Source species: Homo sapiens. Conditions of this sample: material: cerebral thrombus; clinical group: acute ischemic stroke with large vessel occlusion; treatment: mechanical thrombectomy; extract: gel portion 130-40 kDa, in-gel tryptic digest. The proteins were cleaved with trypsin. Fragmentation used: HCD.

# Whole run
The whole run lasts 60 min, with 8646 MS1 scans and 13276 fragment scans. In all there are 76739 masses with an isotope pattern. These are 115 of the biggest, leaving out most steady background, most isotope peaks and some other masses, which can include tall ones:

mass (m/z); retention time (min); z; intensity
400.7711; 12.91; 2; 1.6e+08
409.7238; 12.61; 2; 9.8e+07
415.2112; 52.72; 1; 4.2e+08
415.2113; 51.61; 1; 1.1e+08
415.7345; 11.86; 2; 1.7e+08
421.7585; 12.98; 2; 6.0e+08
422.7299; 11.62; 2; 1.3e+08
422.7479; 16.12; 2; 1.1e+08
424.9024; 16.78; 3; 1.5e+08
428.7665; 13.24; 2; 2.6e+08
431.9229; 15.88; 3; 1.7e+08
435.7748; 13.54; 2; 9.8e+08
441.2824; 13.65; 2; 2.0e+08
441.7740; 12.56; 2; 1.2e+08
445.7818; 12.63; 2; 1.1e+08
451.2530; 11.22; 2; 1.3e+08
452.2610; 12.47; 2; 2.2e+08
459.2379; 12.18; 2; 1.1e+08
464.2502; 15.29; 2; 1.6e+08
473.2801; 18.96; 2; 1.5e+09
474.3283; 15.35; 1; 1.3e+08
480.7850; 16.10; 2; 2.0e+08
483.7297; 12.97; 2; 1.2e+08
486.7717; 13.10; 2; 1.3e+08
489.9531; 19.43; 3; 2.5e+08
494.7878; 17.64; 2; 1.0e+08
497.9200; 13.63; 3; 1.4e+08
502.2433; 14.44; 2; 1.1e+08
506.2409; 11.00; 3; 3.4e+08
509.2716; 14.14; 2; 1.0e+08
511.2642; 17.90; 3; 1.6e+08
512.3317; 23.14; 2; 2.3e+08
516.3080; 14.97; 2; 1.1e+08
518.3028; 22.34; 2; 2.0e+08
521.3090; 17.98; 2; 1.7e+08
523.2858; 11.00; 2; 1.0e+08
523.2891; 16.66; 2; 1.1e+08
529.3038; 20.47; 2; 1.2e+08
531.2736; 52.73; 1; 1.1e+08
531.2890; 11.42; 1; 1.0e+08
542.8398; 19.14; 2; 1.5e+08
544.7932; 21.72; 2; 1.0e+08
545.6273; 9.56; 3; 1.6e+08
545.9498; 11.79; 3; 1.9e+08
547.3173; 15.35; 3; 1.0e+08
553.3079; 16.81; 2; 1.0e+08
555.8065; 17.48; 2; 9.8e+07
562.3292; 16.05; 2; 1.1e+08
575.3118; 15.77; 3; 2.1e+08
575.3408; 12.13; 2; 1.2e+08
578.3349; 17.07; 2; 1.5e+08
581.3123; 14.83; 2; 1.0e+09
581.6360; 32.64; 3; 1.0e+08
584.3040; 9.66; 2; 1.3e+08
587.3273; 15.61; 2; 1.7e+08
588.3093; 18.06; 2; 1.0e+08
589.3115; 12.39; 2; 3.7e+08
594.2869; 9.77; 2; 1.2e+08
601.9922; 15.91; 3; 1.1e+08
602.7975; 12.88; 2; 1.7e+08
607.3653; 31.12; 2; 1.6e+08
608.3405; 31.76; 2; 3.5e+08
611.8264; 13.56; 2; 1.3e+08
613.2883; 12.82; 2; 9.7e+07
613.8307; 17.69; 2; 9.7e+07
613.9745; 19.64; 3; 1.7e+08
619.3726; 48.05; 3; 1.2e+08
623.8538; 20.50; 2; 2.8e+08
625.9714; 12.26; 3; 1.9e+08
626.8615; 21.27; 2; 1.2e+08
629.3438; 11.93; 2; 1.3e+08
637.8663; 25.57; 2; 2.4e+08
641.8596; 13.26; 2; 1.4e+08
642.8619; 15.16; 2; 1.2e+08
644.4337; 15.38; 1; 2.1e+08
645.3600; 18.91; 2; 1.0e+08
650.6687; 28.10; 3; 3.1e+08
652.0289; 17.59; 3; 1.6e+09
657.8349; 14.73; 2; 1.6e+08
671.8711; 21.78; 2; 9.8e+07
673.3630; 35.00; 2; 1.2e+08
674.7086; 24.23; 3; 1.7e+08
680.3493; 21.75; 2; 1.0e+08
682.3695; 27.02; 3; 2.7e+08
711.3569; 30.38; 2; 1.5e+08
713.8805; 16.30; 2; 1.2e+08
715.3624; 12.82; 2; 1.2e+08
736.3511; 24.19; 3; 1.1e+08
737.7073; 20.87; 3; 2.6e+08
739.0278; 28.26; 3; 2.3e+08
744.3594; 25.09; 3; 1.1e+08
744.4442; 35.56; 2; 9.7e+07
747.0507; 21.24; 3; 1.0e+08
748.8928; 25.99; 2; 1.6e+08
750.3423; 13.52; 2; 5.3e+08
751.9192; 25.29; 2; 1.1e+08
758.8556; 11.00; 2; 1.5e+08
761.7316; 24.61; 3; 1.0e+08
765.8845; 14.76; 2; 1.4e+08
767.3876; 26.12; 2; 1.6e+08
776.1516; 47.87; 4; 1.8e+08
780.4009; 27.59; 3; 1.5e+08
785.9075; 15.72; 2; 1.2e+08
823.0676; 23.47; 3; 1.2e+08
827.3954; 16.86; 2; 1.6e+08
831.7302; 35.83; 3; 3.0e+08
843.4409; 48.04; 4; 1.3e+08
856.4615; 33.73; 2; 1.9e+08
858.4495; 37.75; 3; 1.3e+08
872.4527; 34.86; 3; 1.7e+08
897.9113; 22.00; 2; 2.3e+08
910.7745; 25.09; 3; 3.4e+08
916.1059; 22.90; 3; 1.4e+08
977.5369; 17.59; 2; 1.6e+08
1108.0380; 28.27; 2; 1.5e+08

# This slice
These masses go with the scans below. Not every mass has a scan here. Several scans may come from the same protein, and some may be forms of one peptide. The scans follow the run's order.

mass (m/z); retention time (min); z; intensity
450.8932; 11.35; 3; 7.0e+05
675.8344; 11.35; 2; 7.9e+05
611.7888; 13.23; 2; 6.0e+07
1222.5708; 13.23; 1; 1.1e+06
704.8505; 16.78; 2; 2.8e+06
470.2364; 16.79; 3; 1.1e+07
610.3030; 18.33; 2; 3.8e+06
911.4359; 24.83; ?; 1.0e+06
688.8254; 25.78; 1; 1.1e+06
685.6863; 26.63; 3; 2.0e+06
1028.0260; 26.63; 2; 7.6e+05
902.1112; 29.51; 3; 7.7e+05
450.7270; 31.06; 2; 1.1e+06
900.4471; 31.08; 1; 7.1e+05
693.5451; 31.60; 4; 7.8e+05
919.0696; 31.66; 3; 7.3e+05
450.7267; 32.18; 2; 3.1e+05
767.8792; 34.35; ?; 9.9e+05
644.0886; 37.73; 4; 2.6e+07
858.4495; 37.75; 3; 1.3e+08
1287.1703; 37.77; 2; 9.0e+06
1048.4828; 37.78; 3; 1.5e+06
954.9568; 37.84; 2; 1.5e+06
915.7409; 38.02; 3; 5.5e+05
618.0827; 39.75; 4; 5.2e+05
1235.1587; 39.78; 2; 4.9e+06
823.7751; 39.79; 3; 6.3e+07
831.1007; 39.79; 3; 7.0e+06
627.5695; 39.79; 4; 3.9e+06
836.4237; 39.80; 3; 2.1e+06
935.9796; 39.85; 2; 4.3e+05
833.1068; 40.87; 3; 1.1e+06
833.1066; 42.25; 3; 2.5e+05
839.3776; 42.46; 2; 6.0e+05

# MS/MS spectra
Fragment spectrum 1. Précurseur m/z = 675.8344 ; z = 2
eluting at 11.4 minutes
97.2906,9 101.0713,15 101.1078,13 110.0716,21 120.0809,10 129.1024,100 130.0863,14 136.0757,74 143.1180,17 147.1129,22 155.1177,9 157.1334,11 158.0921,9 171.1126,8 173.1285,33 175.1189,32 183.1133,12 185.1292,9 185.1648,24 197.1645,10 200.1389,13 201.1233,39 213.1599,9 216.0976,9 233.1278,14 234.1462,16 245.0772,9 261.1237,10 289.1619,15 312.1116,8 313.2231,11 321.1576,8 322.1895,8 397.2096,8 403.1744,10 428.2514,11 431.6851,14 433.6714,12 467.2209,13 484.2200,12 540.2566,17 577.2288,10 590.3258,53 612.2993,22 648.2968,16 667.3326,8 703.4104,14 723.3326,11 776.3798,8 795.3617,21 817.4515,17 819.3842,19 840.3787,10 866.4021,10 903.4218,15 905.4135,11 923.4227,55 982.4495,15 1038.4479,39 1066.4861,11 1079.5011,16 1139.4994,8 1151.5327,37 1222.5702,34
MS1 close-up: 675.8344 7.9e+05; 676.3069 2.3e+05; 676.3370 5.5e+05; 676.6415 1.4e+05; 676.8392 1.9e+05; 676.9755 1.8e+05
Explained peaks: a(1) = 101.1078 | immonium F = 120.0809 | y(1)-NH3 = 158.0921 | y(1) = 175.1189 | b(2)-NH3 = 183.1133 | b(2) = 200.1389 | y(2) = 289.1619 | b(3) = 313.2231 | b(4) = 428.2514 | y(5) = 648.2968 | y(6) = 795.3617 | y(7) = 866.4021 | y(8)-H2O = 905.4135 | y(8) = 923.4227 | y(9) = 1038.4479 | y(10) = 1151.5327 | y(11) = 1222.5702
Best candidate: KALDGAFTEENR (confidence 99%)
Protein: Talin-1 (TLN1, Q9Y490)

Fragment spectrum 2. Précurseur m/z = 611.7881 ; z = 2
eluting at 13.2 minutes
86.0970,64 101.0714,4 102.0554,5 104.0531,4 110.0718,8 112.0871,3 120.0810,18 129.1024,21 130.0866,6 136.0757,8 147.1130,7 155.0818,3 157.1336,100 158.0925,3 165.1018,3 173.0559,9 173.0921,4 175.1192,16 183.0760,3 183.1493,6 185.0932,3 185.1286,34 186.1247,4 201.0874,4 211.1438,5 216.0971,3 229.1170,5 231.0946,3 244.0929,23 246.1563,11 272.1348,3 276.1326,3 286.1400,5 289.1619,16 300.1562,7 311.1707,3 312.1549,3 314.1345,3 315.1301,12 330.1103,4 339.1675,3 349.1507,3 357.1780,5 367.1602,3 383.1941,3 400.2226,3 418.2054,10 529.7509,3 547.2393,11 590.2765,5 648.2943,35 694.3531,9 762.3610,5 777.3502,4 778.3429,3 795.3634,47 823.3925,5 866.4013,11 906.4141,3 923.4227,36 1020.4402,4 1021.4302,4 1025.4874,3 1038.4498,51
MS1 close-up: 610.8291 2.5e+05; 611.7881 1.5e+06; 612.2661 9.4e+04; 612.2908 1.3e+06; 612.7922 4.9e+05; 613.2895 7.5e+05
Against scan 1, this peptide measures about 128.09 Da lighter. Recurring here: that scan's y(1), y(2), y(5), y(6), y(7), y(8) and y(9). Moved by the same mass: scan 1's b(3) to 185.1286 (b(2) here), b(4) to 300.1562 (b(3) here).
Explained peaks: immonium L/I = 86.0970 | immonium E = 102.0554 | immonium R-NH3 = 112.0871 | immonium F = 120.0810 | a(2) = 157.1336 | y(1)-NH3 = 158.0925 | internal DG = 173.0559 | y(1) = 175.1192 | b(2) = 185.1286 | internal EN-CO = 216.0971 | internal LD = 229.1170 | internal EN = 244.0929 | y(2)-NH3 = 272.1348 | internal GAF = 276.1326 | internal LDG = 286.1400 | y(2) = 289.1619 | b(3) = 300.1562 | b(4)-H2O = 339.1675 | b(4) = 357.1780 | y(3) = 418.2054 | y(5) = 648.2943 | y(6)-H2O = 777.3502 | y(6)-NH3 = 778.3429 | y(6) = 795.3634 | y(7) = 866.4013 | y(8) = 923.4227 | y(9)-H2O = 1020.4402 | y(9)-NH3 = 1021.4302 | y(9) = 1038.4498
Best candidate: ALDGAFTEENR (confidence 99%)
Protein: Talin-1 (TLN1, Q9Y490)

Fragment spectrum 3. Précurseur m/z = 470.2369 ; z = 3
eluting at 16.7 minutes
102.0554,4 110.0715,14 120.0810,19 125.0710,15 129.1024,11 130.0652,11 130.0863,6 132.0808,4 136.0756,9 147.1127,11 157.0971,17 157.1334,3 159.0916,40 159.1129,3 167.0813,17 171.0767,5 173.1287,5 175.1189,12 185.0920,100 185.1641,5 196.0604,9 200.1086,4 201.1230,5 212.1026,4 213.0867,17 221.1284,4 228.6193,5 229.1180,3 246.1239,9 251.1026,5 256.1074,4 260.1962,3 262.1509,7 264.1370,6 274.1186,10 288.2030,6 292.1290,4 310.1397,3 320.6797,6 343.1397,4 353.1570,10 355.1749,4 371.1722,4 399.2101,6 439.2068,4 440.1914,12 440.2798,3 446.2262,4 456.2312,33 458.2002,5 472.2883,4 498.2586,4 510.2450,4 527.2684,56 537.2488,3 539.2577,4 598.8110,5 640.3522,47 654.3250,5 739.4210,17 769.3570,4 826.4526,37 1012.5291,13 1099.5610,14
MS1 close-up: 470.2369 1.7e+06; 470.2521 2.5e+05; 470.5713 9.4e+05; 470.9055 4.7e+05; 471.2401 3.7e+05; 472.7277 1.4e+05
Explained peaks: immonium H = 110.0715 | immonium W = 159.0916 | y(1) = 175.1189 | a(2) = 185.0920 | y(3)^2 = 200.1086 | b(2) = 213.0867 | y(4)^2 = 228.6193 | internal SW-CO = 246.1239 | internal SW-H2O = 256.1074 | y(2) = 262.1509 | y(5)^2 = 264.1370 | internal SW = 274.1186 | b(3)-H2O = 292.1290 | b(3) = 310.1397 | y(6)^2 = 320.6797 | internal AGHS = 353.1570 | internal PSW = 371.1722 | y(3) = 399.2101 | y(4)-NH3 = 439.2068 | y(4) = 456.2312 | internal PSWS = 458.2002 | y(9)-NH3^2 = 498.2586 | y(5)-NH3 = 510.2450 | y(5) = 527.2684 | y(11)^2 = 598.8110 | y(6) = 640.3522 | internal PPSWSV = 654.3250 | y(7) = 739.4210 | b(7) = 769.3570 | y(8) = 826.4526 | y(9) = 1012.5291 | y(10) = 1099.5610
Best candidate: DPPSWSVLAGHSR (confidence 99%)
Protein: Talin-1 (TLN1, Q9Y490)

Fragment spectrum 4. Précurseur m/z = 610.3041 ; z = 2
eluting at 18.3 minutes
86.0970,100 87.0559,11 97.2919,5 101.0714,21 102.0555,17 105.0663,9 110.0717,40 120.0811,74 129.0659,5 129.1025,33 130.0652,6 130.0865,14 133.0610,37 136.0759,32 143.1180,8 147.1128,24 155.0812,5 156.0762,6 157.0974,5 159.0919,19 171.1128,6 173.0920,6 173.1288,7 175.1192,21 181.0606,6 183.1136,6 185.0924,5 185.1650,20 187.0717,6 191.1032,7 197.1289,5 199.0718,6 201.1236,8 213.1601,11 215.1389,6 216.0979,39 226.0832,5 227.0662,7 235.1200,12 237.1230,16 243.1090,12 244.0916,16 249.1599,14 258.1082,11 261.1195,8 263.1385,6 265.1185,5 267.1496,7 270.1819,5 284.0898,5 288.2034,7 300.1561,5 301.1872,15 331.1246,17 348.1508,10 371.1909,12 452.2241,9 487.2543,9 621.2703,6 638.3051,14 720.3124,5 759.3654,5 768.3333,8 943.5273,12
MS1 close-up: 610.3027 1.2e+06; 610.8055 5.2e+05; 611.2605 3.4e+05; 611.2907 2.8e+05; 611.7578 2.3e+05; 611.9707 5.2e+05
Explained peaks: immonium L/I = 86.0970 | immonium N = 87.0559 | immonium Q = 101.0714 | immonium E = 102.0555 | y(1) = 133.0610 | a(2) = 185.1650 | b(2) = 213.1601 | y(2)-H2O = 243.1090 | y(2)-NH3 = 244.0916 | internal GEA = 258.1082 | y(2) = 261.1195 | b(3) = 270.1819 | internal LGE = 300.1561 | y(3)-NH3 = 331.1246 | y(3) = 348.1508 | internal LGEA = 371.1909 | b(8) = 759.3654
Best candidate: VLGEAMTGISQN (confidence 99%)
Protein: Talin-1 (TLN1, Q9Y490)

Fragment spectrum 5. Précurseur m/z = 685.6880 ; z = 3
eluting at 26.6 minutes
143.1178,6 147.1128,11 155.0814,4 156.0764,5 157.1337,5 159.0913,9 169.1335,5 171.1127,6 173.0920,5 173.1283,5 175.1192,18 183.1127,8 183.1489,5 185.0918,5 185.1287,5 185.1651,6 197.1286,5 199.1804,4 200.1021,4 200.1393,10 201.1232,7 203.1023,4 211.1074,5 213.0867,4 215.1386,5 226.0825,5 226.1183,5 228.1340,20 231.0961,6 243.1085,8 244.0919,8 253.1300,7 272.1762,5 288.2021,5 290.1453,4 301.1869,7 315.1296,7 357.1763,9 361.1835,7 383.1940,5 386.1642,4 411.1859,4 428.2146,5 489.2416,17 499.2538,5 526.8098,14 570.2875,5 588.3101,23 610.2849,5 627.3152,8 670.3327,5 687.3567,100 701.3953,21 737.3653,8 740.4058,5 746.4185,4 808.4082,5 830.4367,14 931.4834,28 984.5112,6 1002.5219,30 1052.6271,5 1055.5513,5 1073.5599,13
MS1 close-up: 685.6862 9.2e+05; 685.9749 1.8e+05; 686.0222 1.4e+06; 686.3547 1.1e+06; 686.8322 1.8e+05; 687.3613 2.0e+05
Explained peaks: internal GL-CO = 143.1178 | internal AT-H2O = 155.0814 | internal GL = 171.1127 | internal AT = 173.0920 | y(1) = 175.1192 | internal QA = 200.1021 | a(2) = 200.1393 | internal TE-CO = 203.1023 | b(2)-NH3 = 211.1074 | internal TE-H2O = 213.0867 | internal NE-H2O = 226.0825 | b(2) = 228.1340 | internal TE = 231.0961 | internal NQ = 243.1085 | internal NE = 244.0919 | y(2) = 290.1453 | internal NEA = 315.1296 | b(3) = 357.1763 | y(3) = 361.1835 | internal NEAA = 386.1642 | b(4)-NH3 = 411.1859 | b(4) = 428.2146 | y(4) = 489.2416 | b(5) = 499.2538 | b(6) = 570.2875 | y(5) = 588.3101 | b(7)-NH3 = 610.2849 | b(7) = 627.3152 | y(6) = 701.3953 | y(7) = 830.4367 | y(8) = 931.4834 | y(9)-H2O = 984.5112 | y(9) = 1002.5219 | y(10)-H2O = 1055.5513 | y(10) = 1073.5599
Best candidate: LNEAAAGLNQAATELVQAS(+27.99)R (confidence 90%)
Protein: Talin-1 (TLN1, Q9Y490)

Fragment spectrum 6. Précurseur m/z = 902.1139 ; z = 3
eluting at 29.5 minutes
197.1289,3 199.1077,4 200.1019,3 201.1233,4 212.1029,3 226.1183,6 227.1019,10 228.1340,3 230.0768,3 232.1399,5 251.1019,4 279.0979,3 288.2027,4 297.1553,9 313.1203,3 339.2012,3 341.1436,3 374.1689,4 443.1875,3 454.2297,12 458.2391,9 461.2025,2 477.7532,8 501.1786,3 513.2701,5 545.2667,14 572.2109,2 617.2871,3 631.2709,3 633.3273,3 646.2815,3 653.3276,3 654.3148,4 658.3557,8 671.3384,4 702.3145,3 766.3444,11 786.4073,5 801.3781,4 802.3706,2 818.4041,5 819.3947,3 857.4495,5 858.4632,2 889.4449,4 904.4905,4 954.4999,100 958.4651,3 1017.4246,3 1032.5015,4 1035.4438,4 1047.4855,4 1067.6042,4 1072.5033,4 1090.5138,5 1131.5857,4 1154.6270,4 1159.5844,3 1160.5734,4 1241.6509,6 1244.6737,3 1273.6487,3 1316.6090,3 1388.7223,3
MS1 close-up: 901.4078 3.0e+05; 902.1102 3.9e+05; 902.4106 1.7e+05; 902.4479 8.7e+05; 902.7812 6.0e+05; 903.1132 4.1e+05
Explained peaks: internal PE-CO = 199.1077 | internal AQ = 200.1019 | internal LS = 201.1233 | internal NP = 212.1029 | internal PE = 227.1019 | internal NL = 228.1340 | internal DN = 230.0768 | y(2) = 232.1399 | internal PAQ = 297.1553 | internal NPE = 341.1436 | internal PEF = 374.1689 | y(4) = 458.2391 | internal PEFS = 461.2025 | y(9)^2 = 477.7532 | b(5) = 513.2701 | y(5) = 545.2667 | b(7)-H2O = 653.3276 | b(7)-NH3 = 654.3148 | y(6) = 658.3557 | b(7) = 671.3384 | y(7) = 786.4073 | b(8)-NH3 = 801.3781 | b(8) = 818.4041 | y(8) = 857.4495 | b(9) = 889.4449 | y(9) = 954.4999 | b(10)-H2O = 958.4651 | y(10) = 1067.6042 | b(11)-H2O = 1072.5033 | b(11) = 1090.5138 | y(11) = 1154.6270 | y(12) = 1241.6509 | b(13) = 1316.6090 | y(13) = 1388.7223
Best candidate: AVDNLSAFASNPEFSSIPAQISPEGR (confidence 99%)
Protein: Talin-1 (TLN1, Q9Y490)

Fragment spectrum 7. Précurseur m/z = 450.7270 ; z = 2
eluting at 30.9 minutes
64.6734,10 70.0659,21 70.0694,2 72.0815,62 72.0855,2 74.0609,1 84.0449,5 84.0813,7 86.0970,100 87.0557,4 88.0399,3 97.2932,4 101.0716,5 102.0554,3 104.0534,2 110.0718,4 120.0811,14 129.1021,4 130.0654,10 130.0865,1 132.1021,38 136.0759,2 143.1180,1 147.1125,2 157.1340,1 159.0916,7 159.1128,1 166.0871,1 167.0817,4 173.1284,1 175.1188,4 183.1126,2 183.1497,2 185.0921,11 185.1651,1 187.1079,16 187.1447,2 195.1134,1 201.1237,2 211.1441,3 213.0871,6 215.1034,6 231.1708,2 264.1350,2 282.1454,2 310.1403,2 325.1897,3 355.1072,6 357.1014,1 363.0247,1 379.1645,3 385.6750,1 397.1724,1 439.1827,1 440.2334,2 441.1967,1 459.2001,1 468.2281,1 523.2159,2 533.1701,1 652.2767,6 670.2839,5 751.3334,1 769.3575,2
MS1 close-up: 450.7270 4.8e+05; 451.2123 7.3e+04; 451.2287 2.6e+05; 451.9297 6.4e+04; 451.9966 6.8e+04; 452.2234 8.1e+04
Against scan 3, this peptide measures about 508.25 Da lighter. Shared peaks include that scan's b(2), b(3) and b(7). Moved by the same mass: scan 3's y(6) to 132.1021 (y(1) here), y(7) to 231.1708 (y(2) here).
Explained peaks: immonium P = 70.0659 | immonium V = 72.0815 | immonium L/I = 86.0970 | a(1) = 88.0399 | y(1) = 132.1021 | immonium W = 159.0916 | internal SV-CO = 159.1128 | a(2) = 185.0921 | internal SV = 187.1079 | internal PP = 195.1134 | b(2) = 213.0871 | y(2) = 231.1708 | a(3) = 282.1454 | b(3) = 310.1403 | b(4)-H2O = 379.1645 | b(4) = 397.1724 | internal PPSW = 468.2281 | b(6)-H2O = 652.2767 | b(6) = 670.2839 | b(7) = 769.3575
Best candidate: DPPSWSVL (confidence 95%)
Protein: Talin-1 (TLN1, Q9Y490)

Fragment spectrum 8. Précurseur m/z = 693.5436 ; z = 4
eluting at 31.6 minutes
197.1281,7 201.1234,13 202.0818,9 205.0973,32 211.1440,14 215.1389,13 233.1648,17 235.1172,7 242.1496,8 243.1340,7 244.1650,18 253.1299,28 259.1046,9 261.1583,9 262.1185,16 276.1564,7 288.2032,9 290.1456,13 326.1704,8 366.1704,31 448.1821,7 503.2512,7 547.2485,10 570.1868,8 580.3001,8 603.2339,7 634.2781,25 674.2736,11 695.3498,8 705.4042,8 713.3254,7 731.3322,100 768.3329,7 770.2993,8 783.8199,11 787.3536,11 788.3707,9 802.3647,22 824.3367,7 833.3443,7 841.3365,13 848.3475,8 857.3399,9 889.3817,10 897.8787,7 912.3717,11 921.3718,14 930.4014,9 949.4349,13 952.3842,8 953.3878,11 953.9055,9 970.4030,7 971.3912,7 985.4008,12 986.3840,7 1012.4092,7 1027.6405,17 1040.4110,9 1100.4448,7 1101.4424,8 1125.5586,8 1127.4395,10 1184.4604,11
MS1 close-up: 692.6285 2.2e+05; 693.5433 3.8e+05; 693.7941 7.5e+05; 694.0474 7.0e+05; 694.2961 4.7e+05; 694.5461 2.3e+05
Explained peaks: b(2) = 205.0973 | y(2) = 290.1456 | y(6)^2 = 366.1704 | b(4) = 448.1821 | y(4) = 547.2485 | y(5) = 634.2781 | y(6)-H2O = 713.3254 | y(6) = 731.3322 | y(7) = 802.3647 | b(8) = 930.4014
Best candidate: FGQDFSTFLEAGVEM(+15.99)AGQAPSQEDR and a calcium ion in place of two protons (+37.947 Da), position not fixed by the fragments (confidence 40%); else something else (confidence 60%)
Protein: Talin-1 (TLN1, Q9Y490), if the peptide is right

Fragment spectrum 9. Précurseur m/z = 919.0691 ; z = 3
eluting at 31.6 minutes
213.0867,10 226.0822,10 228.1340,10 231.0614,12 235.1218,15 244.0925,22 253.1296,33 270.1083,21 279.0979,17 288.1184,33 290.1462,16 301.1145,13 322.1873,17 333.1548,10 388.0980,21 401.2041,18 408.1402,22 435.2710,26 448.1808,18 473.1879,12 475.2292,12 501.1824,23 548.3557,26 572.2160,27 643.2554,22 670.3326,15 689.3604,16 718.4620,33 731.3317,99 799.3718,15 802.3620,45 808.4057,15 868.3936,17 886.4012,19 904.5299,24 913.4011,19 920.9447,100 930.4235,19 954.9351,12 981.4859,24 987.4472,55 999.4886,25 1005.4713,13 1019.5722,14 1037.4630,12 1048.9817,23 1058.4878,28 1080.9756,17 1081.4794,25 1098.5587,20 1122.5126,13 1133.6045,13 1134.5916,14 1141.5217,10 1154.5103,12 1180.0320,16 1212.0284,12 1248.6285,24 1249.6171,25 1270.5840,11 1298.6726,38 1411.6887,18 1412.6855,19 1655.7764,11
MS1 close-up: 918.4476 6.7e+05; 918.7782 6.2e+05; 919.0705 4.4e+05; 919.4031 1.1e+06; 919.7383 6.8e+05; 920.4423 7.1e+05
Explained peaks: internal AGV = 228.1340 | y(2) = 290.1462 | internal GQD = 301.1145 | b(3) = 333.1548 | b(4) = 448.1808 | y(6) = 731.3317 | y(7) = 802.3620 | y(17)^2 = 913.4011 | y(8) = 930.4235 | y(9) = 987.4472 | y(19)^2 = 1037.4630 | y(20)-CH4SO^2 = 1048.9817 | y(10) = 1058.4878 | y(20)^2 = 1080.9756 | y(20)^2+i = 1081.4794 | y(21)-CH4SO^2 = 1122.5126 | y(11)-CH4SO = 1141.5217 | y(21)^2 = 1154.5103 | y(22)-CH4SO^2 = 1180.0320 | y(22)^2 = 1212.0284
Best candidate: FGQDFSTFLEAGVEM(+15.99)AGQAPSQEDR, carrying a sodium ion in place of a proton (+21.982 Da) at an undetermined site (confidence 40%); else something else (confidence 60%)
Protein: Talin-1 (TLN1, Q9Y490), if the peptide is right

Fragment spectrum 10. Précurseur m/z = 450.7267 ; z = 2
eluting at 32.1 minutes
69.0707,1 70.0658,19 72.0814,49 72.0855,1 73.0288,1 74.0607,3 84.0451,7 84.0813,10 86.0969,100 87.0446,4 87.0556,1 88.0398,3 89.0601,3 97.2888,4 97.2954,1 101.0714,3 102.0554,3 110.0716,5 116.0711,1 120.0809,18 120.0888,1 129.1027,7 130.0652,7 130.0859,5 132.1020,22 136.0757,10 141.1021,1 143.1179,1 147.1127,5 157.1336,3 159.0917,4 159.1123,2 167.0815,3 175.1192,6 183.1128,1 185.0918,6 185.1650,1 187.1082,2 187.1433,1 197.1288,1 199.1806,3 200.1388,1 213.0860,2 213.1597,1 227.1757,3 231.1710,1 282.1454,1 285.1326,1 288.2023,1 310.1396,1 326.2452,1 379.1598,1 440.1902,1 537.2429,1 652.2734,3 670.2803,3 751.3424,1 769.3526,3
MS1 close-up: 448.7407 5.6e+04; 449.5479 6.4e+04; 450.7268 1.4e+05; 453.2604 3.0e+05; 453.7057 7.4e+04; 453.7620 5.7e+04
Explained peaks: -
Best candidate: not identified

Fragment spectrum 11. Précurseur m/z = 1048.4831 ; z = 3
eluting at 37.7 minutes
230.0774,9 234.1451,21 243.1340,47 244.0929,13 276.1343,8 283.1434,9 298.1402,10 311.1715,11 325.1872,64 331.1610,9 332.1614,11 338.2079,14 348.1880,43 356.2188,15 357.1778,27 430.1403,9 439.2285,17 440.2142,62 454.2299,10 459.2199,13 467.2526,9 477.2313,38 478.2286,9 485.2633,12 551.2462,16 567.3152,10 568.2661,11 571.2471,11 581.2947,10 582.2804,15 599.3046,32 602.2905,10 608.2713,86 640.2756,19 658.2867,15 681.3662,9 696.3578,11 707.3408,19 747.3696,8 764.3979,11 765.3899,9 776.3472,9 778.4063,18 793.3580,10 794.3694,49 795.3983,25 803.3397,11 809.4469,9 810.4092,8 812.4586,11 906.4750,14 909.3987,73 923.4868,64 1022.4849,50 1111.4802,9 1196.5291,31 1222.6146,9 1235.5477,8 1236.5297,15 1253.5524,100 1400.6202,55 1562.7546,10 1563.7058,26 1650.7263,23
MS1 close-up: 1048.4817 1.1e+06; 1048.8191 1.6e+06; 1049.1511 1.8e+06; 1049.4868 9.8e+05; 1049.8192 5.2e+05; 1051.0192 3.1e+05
Explained peaks: internal ND = 230.0774 | y(2) = 234.1451 | b(2) = 243.1340 | internal EN = 244.0929 | internal NPV = 311.1715 | internal PVQ = 325.1872 | y(3)-NH3 = 331.1610 | b(3)-H2O = 338.2079 | y(3) = 348.1880 | b(3) = 356.2188 | internal LEN = 357.1778 | internal NPVQ = 439.2285 | internal ENPV = 440.2142 | internal LENP = 454.2299 | y(4)-H2O = 459.2199 | b(4)-H2O = 467.2526 | y(4) = 477.2313 | b(4) = 485.2633 | b(5)-H2O = 581.2947 | b(5)-NH3 = 582.2804 | b(5) = 599.3046 | y(5) = 608.2713 | internal PINDMS = 658.2867 | b(6) = 696.3578 | y(6) = 707.3408 | b(7)-NH3 = 778.4063 | y(7) = 794.3694 | y(8) = 909.3987 | b(8) = 923.4868 | y(9) = 1022.4849 | y(10) = 1196.5291 | y(11)-H2O = 1235.5477 | y(11)-NH3 = 1236.5297 | y(11) = 1253.5524 | y(12) = 1400.6202 | b(14)-H2O = 1562.7546 | y(14) = 1650.7263
Best candidate: ELLENPVQPINDMSYFGC(+71.04)LDSVMENSK (confidence 99%)
Protein: Talin-1 (TLN1, Q9Y490)

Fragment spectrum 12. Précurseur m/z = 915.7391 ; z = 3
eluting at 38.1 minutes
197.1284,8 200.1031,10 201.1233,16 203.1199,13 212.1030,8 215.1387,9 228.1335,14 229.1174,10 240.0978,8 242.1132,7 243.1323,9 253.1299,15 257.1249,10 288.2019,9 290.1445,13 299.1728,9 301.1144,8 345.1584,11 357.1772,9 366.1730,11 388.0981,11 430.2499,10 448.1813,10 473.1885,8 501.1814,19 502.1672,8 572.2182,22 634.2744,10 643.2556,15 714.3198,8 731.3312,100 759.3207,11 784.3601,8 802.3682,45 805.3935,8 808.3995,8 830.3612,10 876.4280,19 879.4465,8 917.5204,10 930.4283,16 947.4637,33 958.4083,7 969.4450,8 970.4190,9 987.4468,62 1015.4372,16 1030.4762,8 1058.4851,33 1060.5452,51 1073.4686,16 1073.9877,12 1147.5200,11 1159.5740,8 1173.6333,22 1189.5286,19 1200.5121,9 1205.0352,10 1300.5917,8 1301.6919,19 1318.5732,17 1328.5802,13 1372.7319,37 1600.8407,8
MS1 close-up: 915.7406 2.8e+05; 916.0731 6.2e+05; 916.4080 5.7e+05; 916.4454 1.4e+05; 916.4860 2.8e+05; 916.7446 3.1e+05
Explained peaks: internal AGV = 228.1335 | internal AGQ = 257.1249 | y(2) = 290.1445 | internal GQD = 301.1144 | internal EAGV = 357.1772 | y(6)^2 = 366.1730 | b(4) = 448.1813 | y(5) = 634.2744 | y(6) = 731.3312 | y(7)-H2O = 784.3601 | y(7) = 802.3682 | y(8) = 930.4283 | y(9)-H2O = 969.4450 | y(9)-NH3 = 970.4190 | y(9) = 987.4468 | y(10) = 1058.4851 | y(11) = 1189.5286 | b(10) = 1200.5121 | a(12) = 1300.5917 | y(12) = 1318.5732 | b(12) = 1328.5802
Best candidate: FGQDFS(+27.99)TFLEAGVEMAGQAPSQEDR (confidence 60%); else FGQDFST(+27.99)FLEAGVEMAGQAPSQEDR (confidence 25%); else something else (confidence 15%)
The doubt is over which residue is modified.
Protein: Talin-1 (TLN1, Q9Y490)

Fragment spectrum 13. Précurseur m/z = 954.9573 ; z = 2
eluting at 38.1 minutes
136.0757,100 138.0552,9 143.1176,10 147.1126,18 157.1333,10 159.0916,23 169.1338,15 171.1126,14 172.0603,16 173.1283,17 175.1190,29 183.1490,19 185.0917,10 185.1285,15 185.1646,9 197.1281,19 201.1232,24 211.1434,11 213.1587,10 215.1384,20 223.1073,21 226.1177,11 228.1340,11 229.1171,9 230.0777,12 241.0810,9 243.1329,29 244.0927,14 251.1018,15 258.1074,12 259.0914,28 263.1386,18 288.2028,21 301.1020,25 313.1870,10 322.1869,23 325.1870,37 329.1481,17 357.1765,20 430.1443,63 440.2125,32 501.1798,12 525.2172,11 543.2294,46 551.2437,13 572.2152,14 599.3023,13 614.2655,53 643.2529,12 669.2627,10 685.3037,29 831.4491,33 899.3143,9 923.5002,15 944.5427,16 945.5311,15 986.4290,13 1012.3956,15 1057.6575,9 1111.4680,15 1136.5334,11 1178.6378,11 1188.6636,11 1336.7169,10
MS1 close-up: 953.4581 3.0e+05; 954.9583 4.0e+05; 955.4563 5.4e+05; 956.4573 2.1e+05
Explained peaks: immonium Y = 136.0757 | a(2) = 215.1384 | b(2) = 243.1329 | y(2) = 329.1481 | b(5) = 599.3023 | y(8) = 986.4290
Best candidate: ELLENPVQPINDMSYF (confidence 55%); else something else (confidence 45%)
Protein: Talin-1 (TLN1, Q9Y490), if the peptide is right

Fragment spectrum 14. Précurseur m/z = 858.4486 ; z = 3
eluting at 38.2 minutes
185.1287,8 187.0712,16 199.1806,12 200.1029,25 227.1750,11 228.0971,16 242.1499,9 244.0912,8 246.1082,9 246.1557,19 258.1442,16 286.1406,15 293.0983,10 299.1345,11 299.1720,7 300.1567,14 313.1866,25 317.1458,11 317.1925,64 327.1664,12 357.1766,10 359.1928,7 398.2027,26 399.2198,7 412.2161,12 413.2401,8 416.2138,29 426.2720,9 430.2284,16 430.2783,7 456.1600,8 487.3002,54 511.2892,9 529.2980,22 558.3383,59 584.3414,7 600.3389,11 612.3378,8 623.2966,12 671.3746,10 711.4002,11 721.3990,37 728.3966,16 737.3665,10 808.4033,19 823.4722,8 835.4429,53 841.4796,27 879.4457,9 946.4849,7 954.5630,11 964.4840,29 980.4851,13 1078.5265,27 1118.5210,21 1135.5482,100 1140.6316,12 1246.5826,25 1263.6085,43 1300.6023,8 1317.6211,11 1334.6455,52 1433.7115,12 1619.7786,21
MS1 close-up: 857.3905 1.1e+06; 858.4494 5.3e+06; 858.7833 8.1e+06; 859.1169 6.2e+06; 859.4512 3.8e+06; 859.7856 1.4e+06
Explained peaks: internal AI = 185.1287 | internal GE = 187.0712 | internal LL-CO = 199.1806 | internal AQ = 200.1029 | internal LL = 227.1750 | internal SSA-H2O = 228.0971 | internal QL = 242.1499 | internal NE = 244.0912 | internal SSA = 246.1082 | y(2) = 246.1557 | b(3) = 258.1442 | internal GEV = 286.1406 | internal VAQ = 299.1720 | internal LGE = 300.1567 | internal IAQ = 313.1866 | y(3) = 317.1925 | b(4)-H2O = 327.1664 | internal GEVA = 357.1766 | internal SSAI = 359.1928 | b(5)-H2O = 398.2027 | internal LLGE = 413.2401 | b(5) = 416.2138 | internal IAQL = 426.2720 | y(4) = 430.2783 | y(5) = 487.3002 | b(6)-H2O = 511.2892 | b(6) = 529.2980 | y(6) = 558.3383 | b(7) = 600.3389 | y(12)-H2O^2 = 623.2966 | y(7) = 721.3990 | b(8) = 728.3966 | b(9)-H2O = 823.4722 | y(8) = 835.4429 | b(9) = 841.4796 | y(9)-H2O = 946.4849 | b(10) = 954.5630 | y(9) = 964.4840 | y(10) = 1078.5265 | y(11)-NH3 = 1118.5210 | y(11) = 1135.5482 | b(12) = 1140.6316 | y(12)-NH3 = 1246.5826 | y(12) = 1263.6085 | y(13)-NH3 = 1317.6211 | y(13) = 1334.6455 | y(14) = 1433.7115 | y(16) = 1619.7786
Best candidate: AVSSAIAQLLGEVAQGNENYAGIAAR (confidence 99%)
Protein: Talin-1 (TLN1, Q9Y490)

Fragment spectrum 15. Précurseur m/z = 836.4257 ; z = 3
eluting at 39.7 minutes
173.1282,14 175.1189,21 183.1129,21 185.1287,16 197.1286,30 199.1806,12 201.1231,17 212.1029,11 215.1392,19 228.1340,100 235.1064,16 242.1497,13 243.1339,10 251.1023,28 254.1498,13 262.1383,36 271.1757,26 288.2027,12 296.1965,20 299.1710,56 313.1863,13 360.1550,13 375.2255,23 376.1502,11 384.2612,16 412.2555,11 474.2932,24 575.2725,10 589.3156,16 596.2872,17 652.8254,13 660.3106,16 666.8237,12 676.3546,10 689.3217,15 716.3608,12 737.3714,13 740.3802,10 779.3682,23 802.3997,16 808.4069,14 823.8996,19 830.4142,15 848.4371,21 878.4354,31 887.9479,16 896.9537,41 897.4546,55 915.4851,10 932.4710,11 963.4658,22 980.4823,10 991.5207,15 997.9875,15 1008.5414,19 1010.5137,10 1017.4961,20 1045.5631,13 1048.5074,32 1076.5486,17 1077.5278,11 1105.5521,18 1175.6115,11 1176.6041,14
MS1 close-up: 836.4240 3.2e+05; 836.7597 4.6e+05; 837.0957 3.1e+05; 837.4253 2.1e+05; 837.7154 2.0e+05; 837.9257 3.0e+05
Explained peaks: b(3) = 228.1340 | internal VAA = 242.1497 | y(2) = 262.1383 | a(4) = 271.1757 | b(4) = 299.1710 | internal QAI = 313.1863 | y(3) = 375.2255 | a(5) = 384.2612 | b(5) = 412.2555 | y(4) = 474.2932 | y(5) = 589.3156 | y(6) = 676.3546 | precursor-H2O^3 = 830.4142 | y(8) = 848.4371 | y(9) = 963.4658 | y(19)^2 = 997.9875 | y(20)^2 = 1048.5074 | y(10) = 1076.5486 | y(11) = 1175.6115
Best candidate: GVAALTSDPAVQAIVLDTASDVLDK with a potassium ion in place of a proton (+37.956 Da) (unlocalised) (confidence 90%)
Protein: Talin-1 (TLN1, Q9Y490)

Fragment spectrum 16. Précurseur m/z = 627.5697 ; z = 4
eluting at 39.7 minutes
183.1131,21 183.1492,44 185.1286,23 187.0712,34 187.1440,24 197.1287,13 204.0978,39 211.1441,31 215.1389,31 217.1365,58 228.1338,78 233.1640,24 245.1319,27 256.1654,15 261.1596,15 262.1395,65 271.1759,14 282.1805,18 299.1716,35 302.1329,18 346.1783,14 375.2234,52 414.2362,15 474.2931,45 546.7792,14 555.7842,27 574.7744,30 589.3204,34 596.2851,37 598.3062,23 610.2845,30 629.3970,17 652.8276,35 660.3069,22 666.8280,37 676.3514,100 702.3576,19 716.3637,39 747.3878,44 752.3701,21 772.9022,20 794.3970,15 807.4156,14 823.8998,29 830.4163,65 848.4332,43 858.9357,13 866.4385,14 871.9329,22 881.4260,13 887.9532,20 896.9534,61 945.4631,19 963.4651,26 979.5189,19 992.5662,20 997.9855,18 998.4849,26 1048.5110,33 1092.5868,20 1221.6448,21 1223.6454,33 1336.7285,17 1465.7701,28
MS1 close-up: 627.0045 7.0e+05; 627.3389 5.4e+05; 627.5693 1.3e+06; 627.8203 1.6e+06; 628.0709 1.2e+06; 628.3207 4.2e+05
Same neutral mass as scan 15, at another charge and at about the same time. A modification may sit on another residue here, which would move the fragments between the two sites. The peaks in common include scan 15's y(3), y(4), y(5), y(6), y(8), y(9), y(19)^2 and y(20)^2.
Explained peaks: b(3) = 228.1338 | internal AAL = 256.1654 | y(2) = 262.1395 | a(4) = 271.1759 | b(4) = 299.1716 | internal SDV = 302.1329 | y(3) = 375.2234 | y(4) = 474.2931 | y(5) = 589.3204 | y(6) = 676.3514 | y(7) = 747.3878 | y(8) = 848.4332 | y(9)-H2O = 945.4631 | y(9) = 963.4651 | y(19)^2 = 997.9855 | y(19)^2+i = 998.4849 | y(20)^2 = 1048.5110
Best candidate: GVAALTSDPAVQAIVLDTASDVLDK with a calcium ion in place of two protons (+37.947 Da); the site is not settled (confidence 90%)
Protein: Talin-1 (TLN1, Q9Y490)

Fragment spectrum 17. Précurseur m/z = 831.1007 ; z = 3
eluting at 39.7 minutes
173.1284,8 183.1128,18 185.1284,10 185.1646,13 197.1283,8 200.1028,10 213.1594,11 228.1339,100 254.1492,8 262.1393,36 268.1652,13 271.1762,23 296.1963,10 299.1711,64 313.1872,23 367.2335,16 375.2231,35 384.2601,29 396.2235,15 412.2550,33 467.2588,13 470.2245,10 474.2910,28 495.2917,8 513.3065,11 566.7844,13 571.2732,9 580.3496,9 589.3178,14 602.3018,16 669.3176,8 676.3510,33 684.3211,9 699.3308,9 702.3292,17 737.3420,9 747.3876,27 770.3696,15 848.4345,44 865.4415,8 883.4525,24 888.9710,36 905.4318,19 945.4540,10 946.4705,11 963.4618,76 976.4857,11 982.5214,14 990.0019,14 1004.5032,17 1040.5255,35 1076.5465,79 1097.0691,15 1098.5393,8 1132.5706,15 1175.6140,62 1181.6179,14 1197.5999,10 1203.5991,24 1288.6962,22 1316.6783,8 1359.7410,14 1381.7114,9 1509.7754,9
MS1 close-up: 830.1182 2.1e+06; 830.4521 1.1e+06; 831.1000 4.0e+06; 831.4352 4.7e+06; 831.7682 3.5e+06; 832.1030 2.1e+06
Explained peaks: -
Best candidate: unknown

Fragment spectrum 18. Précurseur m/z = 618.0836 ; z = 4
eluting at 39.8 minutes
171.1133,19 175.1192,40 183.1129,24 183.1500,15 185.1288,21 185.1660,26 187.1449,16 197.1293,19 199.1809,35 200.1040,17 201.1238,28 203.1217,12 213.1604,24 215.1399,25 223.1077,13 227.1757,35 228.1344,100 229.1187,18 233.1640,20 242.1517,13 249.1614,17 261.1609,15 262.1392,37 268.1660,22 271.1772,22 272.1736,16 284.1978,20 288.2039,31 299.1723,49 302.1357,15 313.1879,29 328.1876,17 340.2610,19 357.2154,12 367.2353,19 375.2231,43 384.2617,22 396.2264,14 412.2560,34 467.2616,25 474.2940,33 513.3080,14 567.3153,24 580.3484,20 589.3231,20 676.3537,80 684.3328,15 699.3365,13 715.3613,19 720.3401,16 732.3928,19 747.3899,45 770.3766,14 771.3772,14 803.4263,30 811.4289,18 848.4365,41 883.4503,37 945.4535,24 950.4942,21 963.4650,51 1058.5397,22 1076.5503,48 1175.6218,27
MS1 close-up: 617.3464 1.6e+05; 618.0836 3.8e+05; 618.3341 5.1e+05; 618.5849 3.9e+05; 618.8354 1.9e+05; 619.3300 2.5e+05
Relative to scan 16, this peptide measures about 37.94 Da lighter. The peaks in common include that scan's y(2), y(3), y(4), y(5), y(6), y(7), y(8) and y(9).
Explained peaks: internal VA = 171.1133 | internal AL = 185.1288 | internal IV-CO = 185.1660 | internal LT-CO = 187.1449 | internal LT-H2O = 197.1293 | internal QA = 200.1040 | internal LD-CO = 201.1238 | internal IV = 213.1604 | internal LT = 215.1399 | b(3) = 228.1344 | internal LD = 229.1187 | internal VAA = 242.1517 | y(2) = 262.1392 | internal PAV = 268.1660 | a(4) = 271.1772 | internal AIV = 284.1978 | b(4) = 299.1723 | internal SDV = 302.1357 | internal QAI = 313.1879 | internal VLD = 328.1876 | y(3)-H2O = 357.2154 | y(3) = 375.2231 | a(5) = 384.2617 | internal PAVQ = 396.2264 | b(5) = 412.2560 | internal PAVQA = 467.2616 | y(4) = 474.2940 | b(6) = 513.3080 | internal PAVQAI = 580.3484 | y(5) = 589.3231 | y(6) = 676.3537 | b(8) = 715.3613 | y(7) = 747.3899 | y(8) = 848.4365 | b(10) = 883.4503 | y(9)-H2O = 945.4535 | y(9) = 963.4650 | y(10)-H2O = 1058.5397 | y(10) = 1076.5503 | y(11) = 1175.6218
Best candidate: GVAALTSDPAVQAIVLDTASDVLDK (confidence 99%)
Protein: Talin-1 (TLN1, Q9Y490)

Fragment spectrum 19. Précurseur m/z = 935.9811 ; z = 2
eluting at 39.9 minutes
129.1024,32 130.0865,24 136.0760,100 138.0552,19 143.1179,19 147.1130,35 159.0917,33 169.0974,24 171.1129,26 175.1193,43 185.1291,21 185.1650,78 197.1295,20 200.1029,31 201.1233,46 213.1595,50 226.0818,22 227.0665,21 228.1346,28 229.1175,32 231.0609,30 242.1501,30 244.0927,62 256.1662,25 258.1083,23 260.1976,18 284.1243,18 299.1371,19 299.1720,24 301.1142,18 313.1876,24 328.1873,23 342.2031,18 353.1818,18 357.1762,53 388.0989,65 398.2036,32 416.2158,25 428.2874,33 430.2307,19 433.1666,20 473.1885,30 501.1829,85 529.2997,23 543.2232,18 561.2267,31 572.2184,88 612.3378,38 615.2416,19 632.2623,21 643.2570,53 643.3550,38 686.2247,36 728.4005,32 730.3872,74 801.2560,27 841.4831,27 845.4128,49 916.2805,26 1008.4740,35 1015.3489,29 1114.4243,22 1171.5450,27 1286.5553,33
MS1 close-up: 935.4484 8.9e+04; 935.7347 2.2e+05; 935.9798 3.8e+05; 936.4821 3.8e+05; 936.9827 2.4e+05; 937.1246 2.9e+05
Against scan 14, the neutral mass is about 702.38 Da lighter. The peaks in common include scan 14's b(5), b(6), b(8) and b(9). Shifted by that mass: that scan's y(11) to 433.1666 (y(4) here), y(12) to 561.2267 (y(5) here), y(13) to 632.2623 (y(6) here).
Explained peaks: a(2) = 143.1179 | b(2) = 171.1129 | y(2)-H2O = 244.0927 | b(5)-H2O = 398.2036 | b(5) = 416.2158 | y(4) = 433.1666 | b(6) = 529.2997 | y(5)-H2O = 543.2232 | y(5) = 561.2267 | y(6)-NH3 = 615.2416 | y(6) = 632.2623 | b(8) = 728.4005 | b(9) = 841.4831
Best candidate: AVSSAIAQLLGEVAQGNEN (confidence 90%)
Protein: Talin-1 (TLN1, Q9Y490)

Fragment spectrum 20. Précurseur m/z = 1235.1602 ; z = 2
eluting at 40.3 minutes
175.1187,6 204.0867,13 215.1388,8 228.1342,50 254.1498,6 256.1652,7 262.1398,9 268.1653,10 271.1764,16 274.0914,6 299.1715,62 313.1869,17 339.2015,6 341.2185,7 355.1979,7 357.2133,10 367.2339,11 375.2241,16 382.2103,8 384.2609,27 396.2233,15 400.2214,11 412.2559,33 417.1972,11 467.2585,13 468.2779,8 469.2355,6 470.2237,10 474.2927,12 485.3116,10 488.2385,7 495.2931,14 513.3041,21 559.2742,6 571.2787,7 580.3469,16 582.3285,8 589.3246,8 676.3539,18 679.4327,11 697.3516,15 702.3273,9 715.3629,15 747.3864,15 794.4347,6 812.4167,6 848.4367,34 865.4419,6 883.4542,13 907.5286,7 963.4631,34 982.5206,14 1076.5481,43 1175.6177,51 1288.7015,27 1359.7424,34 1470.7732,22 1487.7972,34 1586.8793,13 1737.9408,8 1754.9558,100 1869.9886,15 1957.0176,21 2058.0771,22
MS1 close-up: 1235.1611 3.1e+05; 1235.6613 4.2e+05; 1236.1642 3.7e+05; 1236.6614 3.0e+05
The same neutral mass as scan 18, in a different charge state and at about the same time. Shared peaks include that scan's y(4), y(5), y(6), y(7), y(8), y(9), y(10) and y(11).
Explained peaks: internal LT = 215.1388 | b(3) = 228.1342 | internal AAL = 256.1652 | y(2) = 262.1398 | internal PAV = 268.1653 | a(4) = 271.1764 | b(4) = 299.1715 | internal QAI = 313.1869 | y(3)-H2O = 357.2133 | y(3) = 375.2241 | a(5) = 384.2609 | internal PAVQ = 396.2233 | b(5) = 412.2559 | internal LTSD = 417.1972 | internal PAVQA = 467.2585 | y(4) = 474.2927 | a(6) = 485.3116 | b(6)-H2O = 495.2931 | b(6) = 513.3041 | internal PAVQAI = 580.3469 | b(7)-H2O = 582.3285 | y(5) = 589.3246 | y(6) = 676.3539 | b(8)-H2O = 697.3516 | b(8) = 715.3629 | y(7) = 747.3864 | b(9) = 812.4167 | y(8) = 848.4367 | b(10)-H2O = 865.4419 | b(10) = 883.4542 | y(9) = 963.4631 | b(11) = 982.5206 | y(10) = 1076.5481 | y(11) = 1175.6177 | y(12) = 1288.7015 | y(13) = 1359.7424 | y(14)-NH3 = 1470.7732 | y(14) = 1487.7972 | y(15) = 1586.8793 | y(17)-NH3 = 1737.9408 | y(17) = 1754.9558 | y(18) = 1869.9886 | y(19) = 1957.0176 | y(20) = 2058.0771
Best candidate: GVAALTSDPAVQAIVLDTASDVLDK (confidence 99%)
Protein: Talin-1 (TLN1, Q9Y490)

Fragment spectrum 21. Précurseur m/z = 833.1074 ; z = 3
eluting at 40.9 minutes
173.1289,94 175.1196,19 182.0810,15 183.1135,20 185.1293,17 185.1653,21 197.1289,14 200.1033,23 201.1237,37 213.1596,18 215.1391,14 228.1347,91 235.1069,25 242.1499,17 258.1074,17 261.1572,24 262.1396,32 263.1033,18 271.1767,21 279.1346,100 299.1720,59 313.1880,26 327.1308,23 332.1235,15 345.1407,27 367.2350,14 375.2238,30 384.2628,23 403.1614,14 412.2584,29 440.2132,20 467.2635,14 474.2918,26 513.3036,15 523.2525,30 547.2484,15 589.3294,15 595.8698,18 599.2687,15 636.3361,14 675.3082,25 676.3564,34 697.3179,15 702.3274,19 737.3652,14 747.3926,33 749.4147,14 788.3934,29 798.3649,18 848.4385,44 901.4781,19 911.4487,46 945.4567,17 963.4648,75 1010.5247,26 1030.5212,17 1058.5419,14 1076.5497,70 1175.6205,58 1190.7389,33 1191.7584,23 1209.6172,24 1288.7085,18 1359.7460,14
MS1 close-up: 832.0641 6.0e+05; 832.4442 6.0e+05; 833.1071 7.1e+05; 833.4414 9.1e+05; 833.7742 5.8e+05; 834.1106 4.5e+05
Against scan 20, this peptide measures about 27.99 Da heavier. Shared peaks include scan 20's y(6), y(7), y(8), y(9), y(10), y(11), y(12) and y(13). Shifted by that mass: that scan's b(10) to 911.4487, b(11) to 1010.5247.
Explained peaks: internal AL = 185.1293 | internal IV-CO = 185.1653 | internal LT-H2O = 197.1289 | internal QA = 200.1033 | internal IV = 213.1596 | internal LT = 215.1391 | b(3) = 228.1347 | internal VAA = 242.1499 | y(2) = 262.1396 | a(4) = 271.1767 | b(4) = 299.1720 | internal QAI = 313.1880 | y(3) = 375.2238 | a(5) = 384.2628 | b(5) = 412.2584 | internal PAVQA = 467.2635 | y(4) = 474.2918 | b(6) = 513.3036 | y(5) = 589.3294 | y(12)-NH3^2 = 636.3361 | y(6) = 676.3564 | y(7) = 747.3926 | y(8) = 848.4385 | b(10) = 911.4487 | y(9)-H2O = 945.4567 | y(9) = 963.4648 | b(11) = 1010.5247 | y(10)-H2O = 1058.5419 | y(10) = 1076.5497 | y(11) = 1175.6205 | b(13) = 1209.6172 | y(12) = 1288.7085 | y(13) = 1359.7460
Best candidate: GVAALTS(+27.99)DPAVQAIVLDTASDVLDK (confidence 80%); else GVAALT(+27.99)SDPAVQAIVLDTASDVLDK (confidence 5%); else something else (confidence 15%)
The doubt is over which residue is modified.
Protein: Talin-1 (TLN1, Q9Y490)

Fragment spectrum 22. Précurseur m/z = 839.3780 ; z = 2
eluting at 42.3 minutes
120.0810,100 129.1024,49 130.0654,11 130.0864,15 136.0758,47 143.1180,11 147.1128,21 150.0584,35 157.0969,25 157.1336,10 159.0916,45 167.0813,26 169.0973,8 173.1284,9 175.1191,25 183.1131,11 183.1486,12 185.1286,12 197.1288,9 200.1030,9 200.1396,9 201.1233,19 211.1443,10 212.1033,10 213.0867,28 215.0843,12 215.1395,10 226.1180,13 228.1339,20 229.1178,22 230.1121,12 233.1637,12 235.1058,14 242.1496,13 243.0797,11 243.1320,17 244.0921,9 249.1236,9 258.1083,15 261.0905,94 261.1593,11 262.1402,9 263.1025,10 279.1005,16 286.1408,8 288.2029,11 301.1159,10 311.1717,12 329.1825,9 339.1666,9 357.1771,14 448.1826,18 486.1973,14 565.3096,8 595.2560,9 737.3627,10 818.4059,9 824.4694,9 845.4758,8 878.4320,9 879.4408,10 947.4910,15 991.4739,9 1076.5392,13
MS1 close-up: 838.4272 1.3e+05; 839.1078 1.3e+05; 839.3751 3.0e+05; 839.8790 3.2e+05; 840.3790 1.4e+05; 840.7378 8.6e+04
Explained peaks: immonium F = 120.0810 | y(1) = 150.0584 | internal AGV = 228.1339 | internal EAG = 258.1083 | y(2)-H2O = 261.0905 | y(2) = 279.1005 | internal GVE = 286.1408 | internal GQD = 301.1159 | internal EAGV = 357.1771 | b(4) = 448.1826 | b(5) = 595.2560
Best candidate: FGQDFSTFLEAGVEM (confidence 80%); else something else (confidence 20%)
Protein: Talin-1 (TLN1, Q9Y490), if the peptide is right

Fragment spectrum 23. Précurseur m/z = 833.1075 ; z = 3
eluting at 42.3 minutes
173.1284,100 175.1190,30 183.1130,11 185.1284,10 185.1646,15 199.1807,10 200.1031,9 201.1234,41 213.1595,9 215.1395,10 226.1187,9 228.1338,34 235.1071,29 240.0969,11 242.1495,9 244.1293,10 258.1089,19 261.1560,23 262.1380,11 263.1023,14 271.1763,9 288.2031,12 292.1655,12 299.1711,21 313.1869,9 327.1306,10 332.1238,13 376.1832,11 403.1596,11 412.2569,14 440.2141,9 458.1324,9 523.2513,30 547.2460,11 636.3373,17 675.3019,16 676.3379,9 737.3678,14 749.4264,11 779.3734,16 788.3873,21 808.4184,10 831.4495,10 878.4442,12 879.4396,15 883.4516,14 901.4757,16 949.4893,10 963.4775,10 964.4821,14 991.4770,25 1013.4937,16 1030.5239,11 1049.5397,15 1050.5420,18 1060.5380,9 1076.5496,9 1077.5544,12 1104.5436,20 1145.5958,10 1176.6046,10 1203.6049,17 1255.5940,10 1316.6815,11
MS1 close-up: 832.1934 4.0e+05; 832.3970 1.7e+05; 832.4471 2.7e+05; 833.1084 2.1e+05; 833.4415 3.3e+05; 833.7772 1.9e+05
Explained peaks: b(3) = 228.1338 | y(2)-H2O = 244.1293 | y(2) = 262.1380 | a(4) = 271.1763 | b(4) = 299.1711 | b(5) = 412.2569 | y(6) = 676.3379 | b(10) = 883.4516 | y(18)^2 = 949.4893 | y(9) = 991.4770 | y(10) = 1104.5436 | y(11) = 1203.6049 | y(12) = 1316.6815
Best candidate: GVAALTSDPAVQAIVLDT(+27.99)ASDVLDK (confidence 25%); else GVAALTSDPAVQAIVLDTAS(+27.99)DVLDK (confidence 10%); else something else (confidence 65%)
The doubt is over which residue is modified.
Protein: Talin-1 (TLN1, Q9Y490), if the peptide is right

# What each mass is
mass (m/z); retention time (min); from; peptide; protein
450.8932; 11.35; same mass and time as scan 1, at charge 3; KALDGAFTEENR; TLN1
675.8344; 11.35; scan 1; KALDGAFTEENR; TLN1
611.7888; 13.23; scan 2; ALDGAFTEENR; TLN1
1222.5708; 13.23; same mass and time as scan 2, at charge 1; ALDGAFTEENR; TLN1
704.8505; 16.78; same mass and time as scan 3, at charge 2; DPPSWSVLAGHSR; TLN1
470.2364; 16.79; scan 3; DPPSWSVLAGHSR; TLN1
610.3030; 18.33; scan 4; VLGEAMTGISQN; TLN1
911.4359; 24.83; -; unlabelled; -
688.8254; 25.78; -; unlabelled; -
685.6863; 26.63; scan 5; LNEAAAGLNQAATELVQAS(+27.99)R; TLN1
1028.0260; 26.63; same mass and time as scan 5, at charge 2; LNEAAAGLNQAATELVQAS(+27.99)R; TLN1
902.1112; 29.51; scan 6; AVDNLSAFASNPEFSSIPAQISPEGR; TLN1
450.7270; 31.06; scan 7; DPPSWSVL; TLN1
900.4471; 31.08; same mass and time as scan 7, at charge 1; DPPSWSVL; TLN1
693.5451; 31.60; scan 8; FGQDFSTFLEAGVEM(+15.99)AGQAPSQEDR with a calcium ion in place of two protons (+37.947 Da) (unlocalised) (only a guess); TLN1, if the peptide is right
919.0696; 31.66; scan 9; FGQDFSTFLEAGVEM(+15.99)AGQAPSQEDR plus a sodium ion in place of a proton (+21.982 Da), site not determined (only a guess); TLN1, if the peptide is right
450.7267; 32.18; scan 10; unlabelled; -
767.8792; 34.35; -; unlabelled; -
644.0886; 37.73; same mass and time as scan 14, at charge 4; AVSSAIAQLLGEVAQGNENYAGIAAR; TLN1
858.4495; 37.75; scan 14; AVSSAIAQLLGEVAQGNENYAGIAAR; TLN1
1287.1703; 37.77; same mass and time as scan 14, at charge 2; AVSSAIAQLLGEVAQGNENYAGIAAR; TLN1
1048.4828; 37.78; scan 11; ELLENPVQPINDMSYFGC(+71.04)LDSVMENSK; TLN1
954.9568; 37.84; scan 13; ELLENPVQPINDMSYF (uncertain); TLN1, if the peptide is right
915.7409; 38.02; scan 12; FGQDFS(+27.99)TFLEAGVEMAGQAPSQEDR (site uncertain); TLN1
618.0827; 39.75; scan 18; GVAALTSDPAVQAIVLDTASDVLDK; TLN1
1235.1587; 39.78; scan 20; GVAALTSDPAVQAIVLDTASDVLDK; TLN1
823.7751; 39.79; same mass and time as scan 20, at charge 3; GVAALTSDPAVQAIVLDTASDVLDK; TLN1
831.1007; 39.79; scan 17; unlabelled; -
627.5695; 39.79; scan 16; GVAALTSDPAVQAIVLDTASDVLDK + a calcium ion in place of two protons (+37.947 Da) (site open); TLN1
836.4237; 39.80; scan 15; GVAALTSDPAVQAIVLDTASDVLDK, carrying a potassium ion in place of a proton (+37.956 Da) at an undetermined site; TLN1
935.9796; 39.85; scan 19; AVSSAIAQLLGEVAQGNEN; TLN1
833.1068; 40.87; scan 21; GVAALTS(+27.99)DPAVQAIVLDTASDVLDK (site uncertain); TLN1
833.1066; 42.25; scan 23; GVAALTSDPAVQAIVLDT(+27.99)ASDVLDK (only a guess); TLN1, if the peptide is right
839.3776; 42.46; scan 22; FGQDFSTFLEAGVEM (uncertain); TLN1, if the peptide is right

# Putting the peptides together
- Scans 1, 2, 3, 4, 5, 6, 7, 11, 12, 14, 15, 16, 18, 19, 20 and 21: 12 peptides of Talin-1 (TLN1, Q9Y490). These scans cover residues 1097-1122, 1137-1161, 1242-1261, 1274-1298, 1375-1413, 1544-1555, 1568-1593 and 1626-1638 of its 2541 residues. Scans 8, 9, 13, 22 and 23 may belong here too.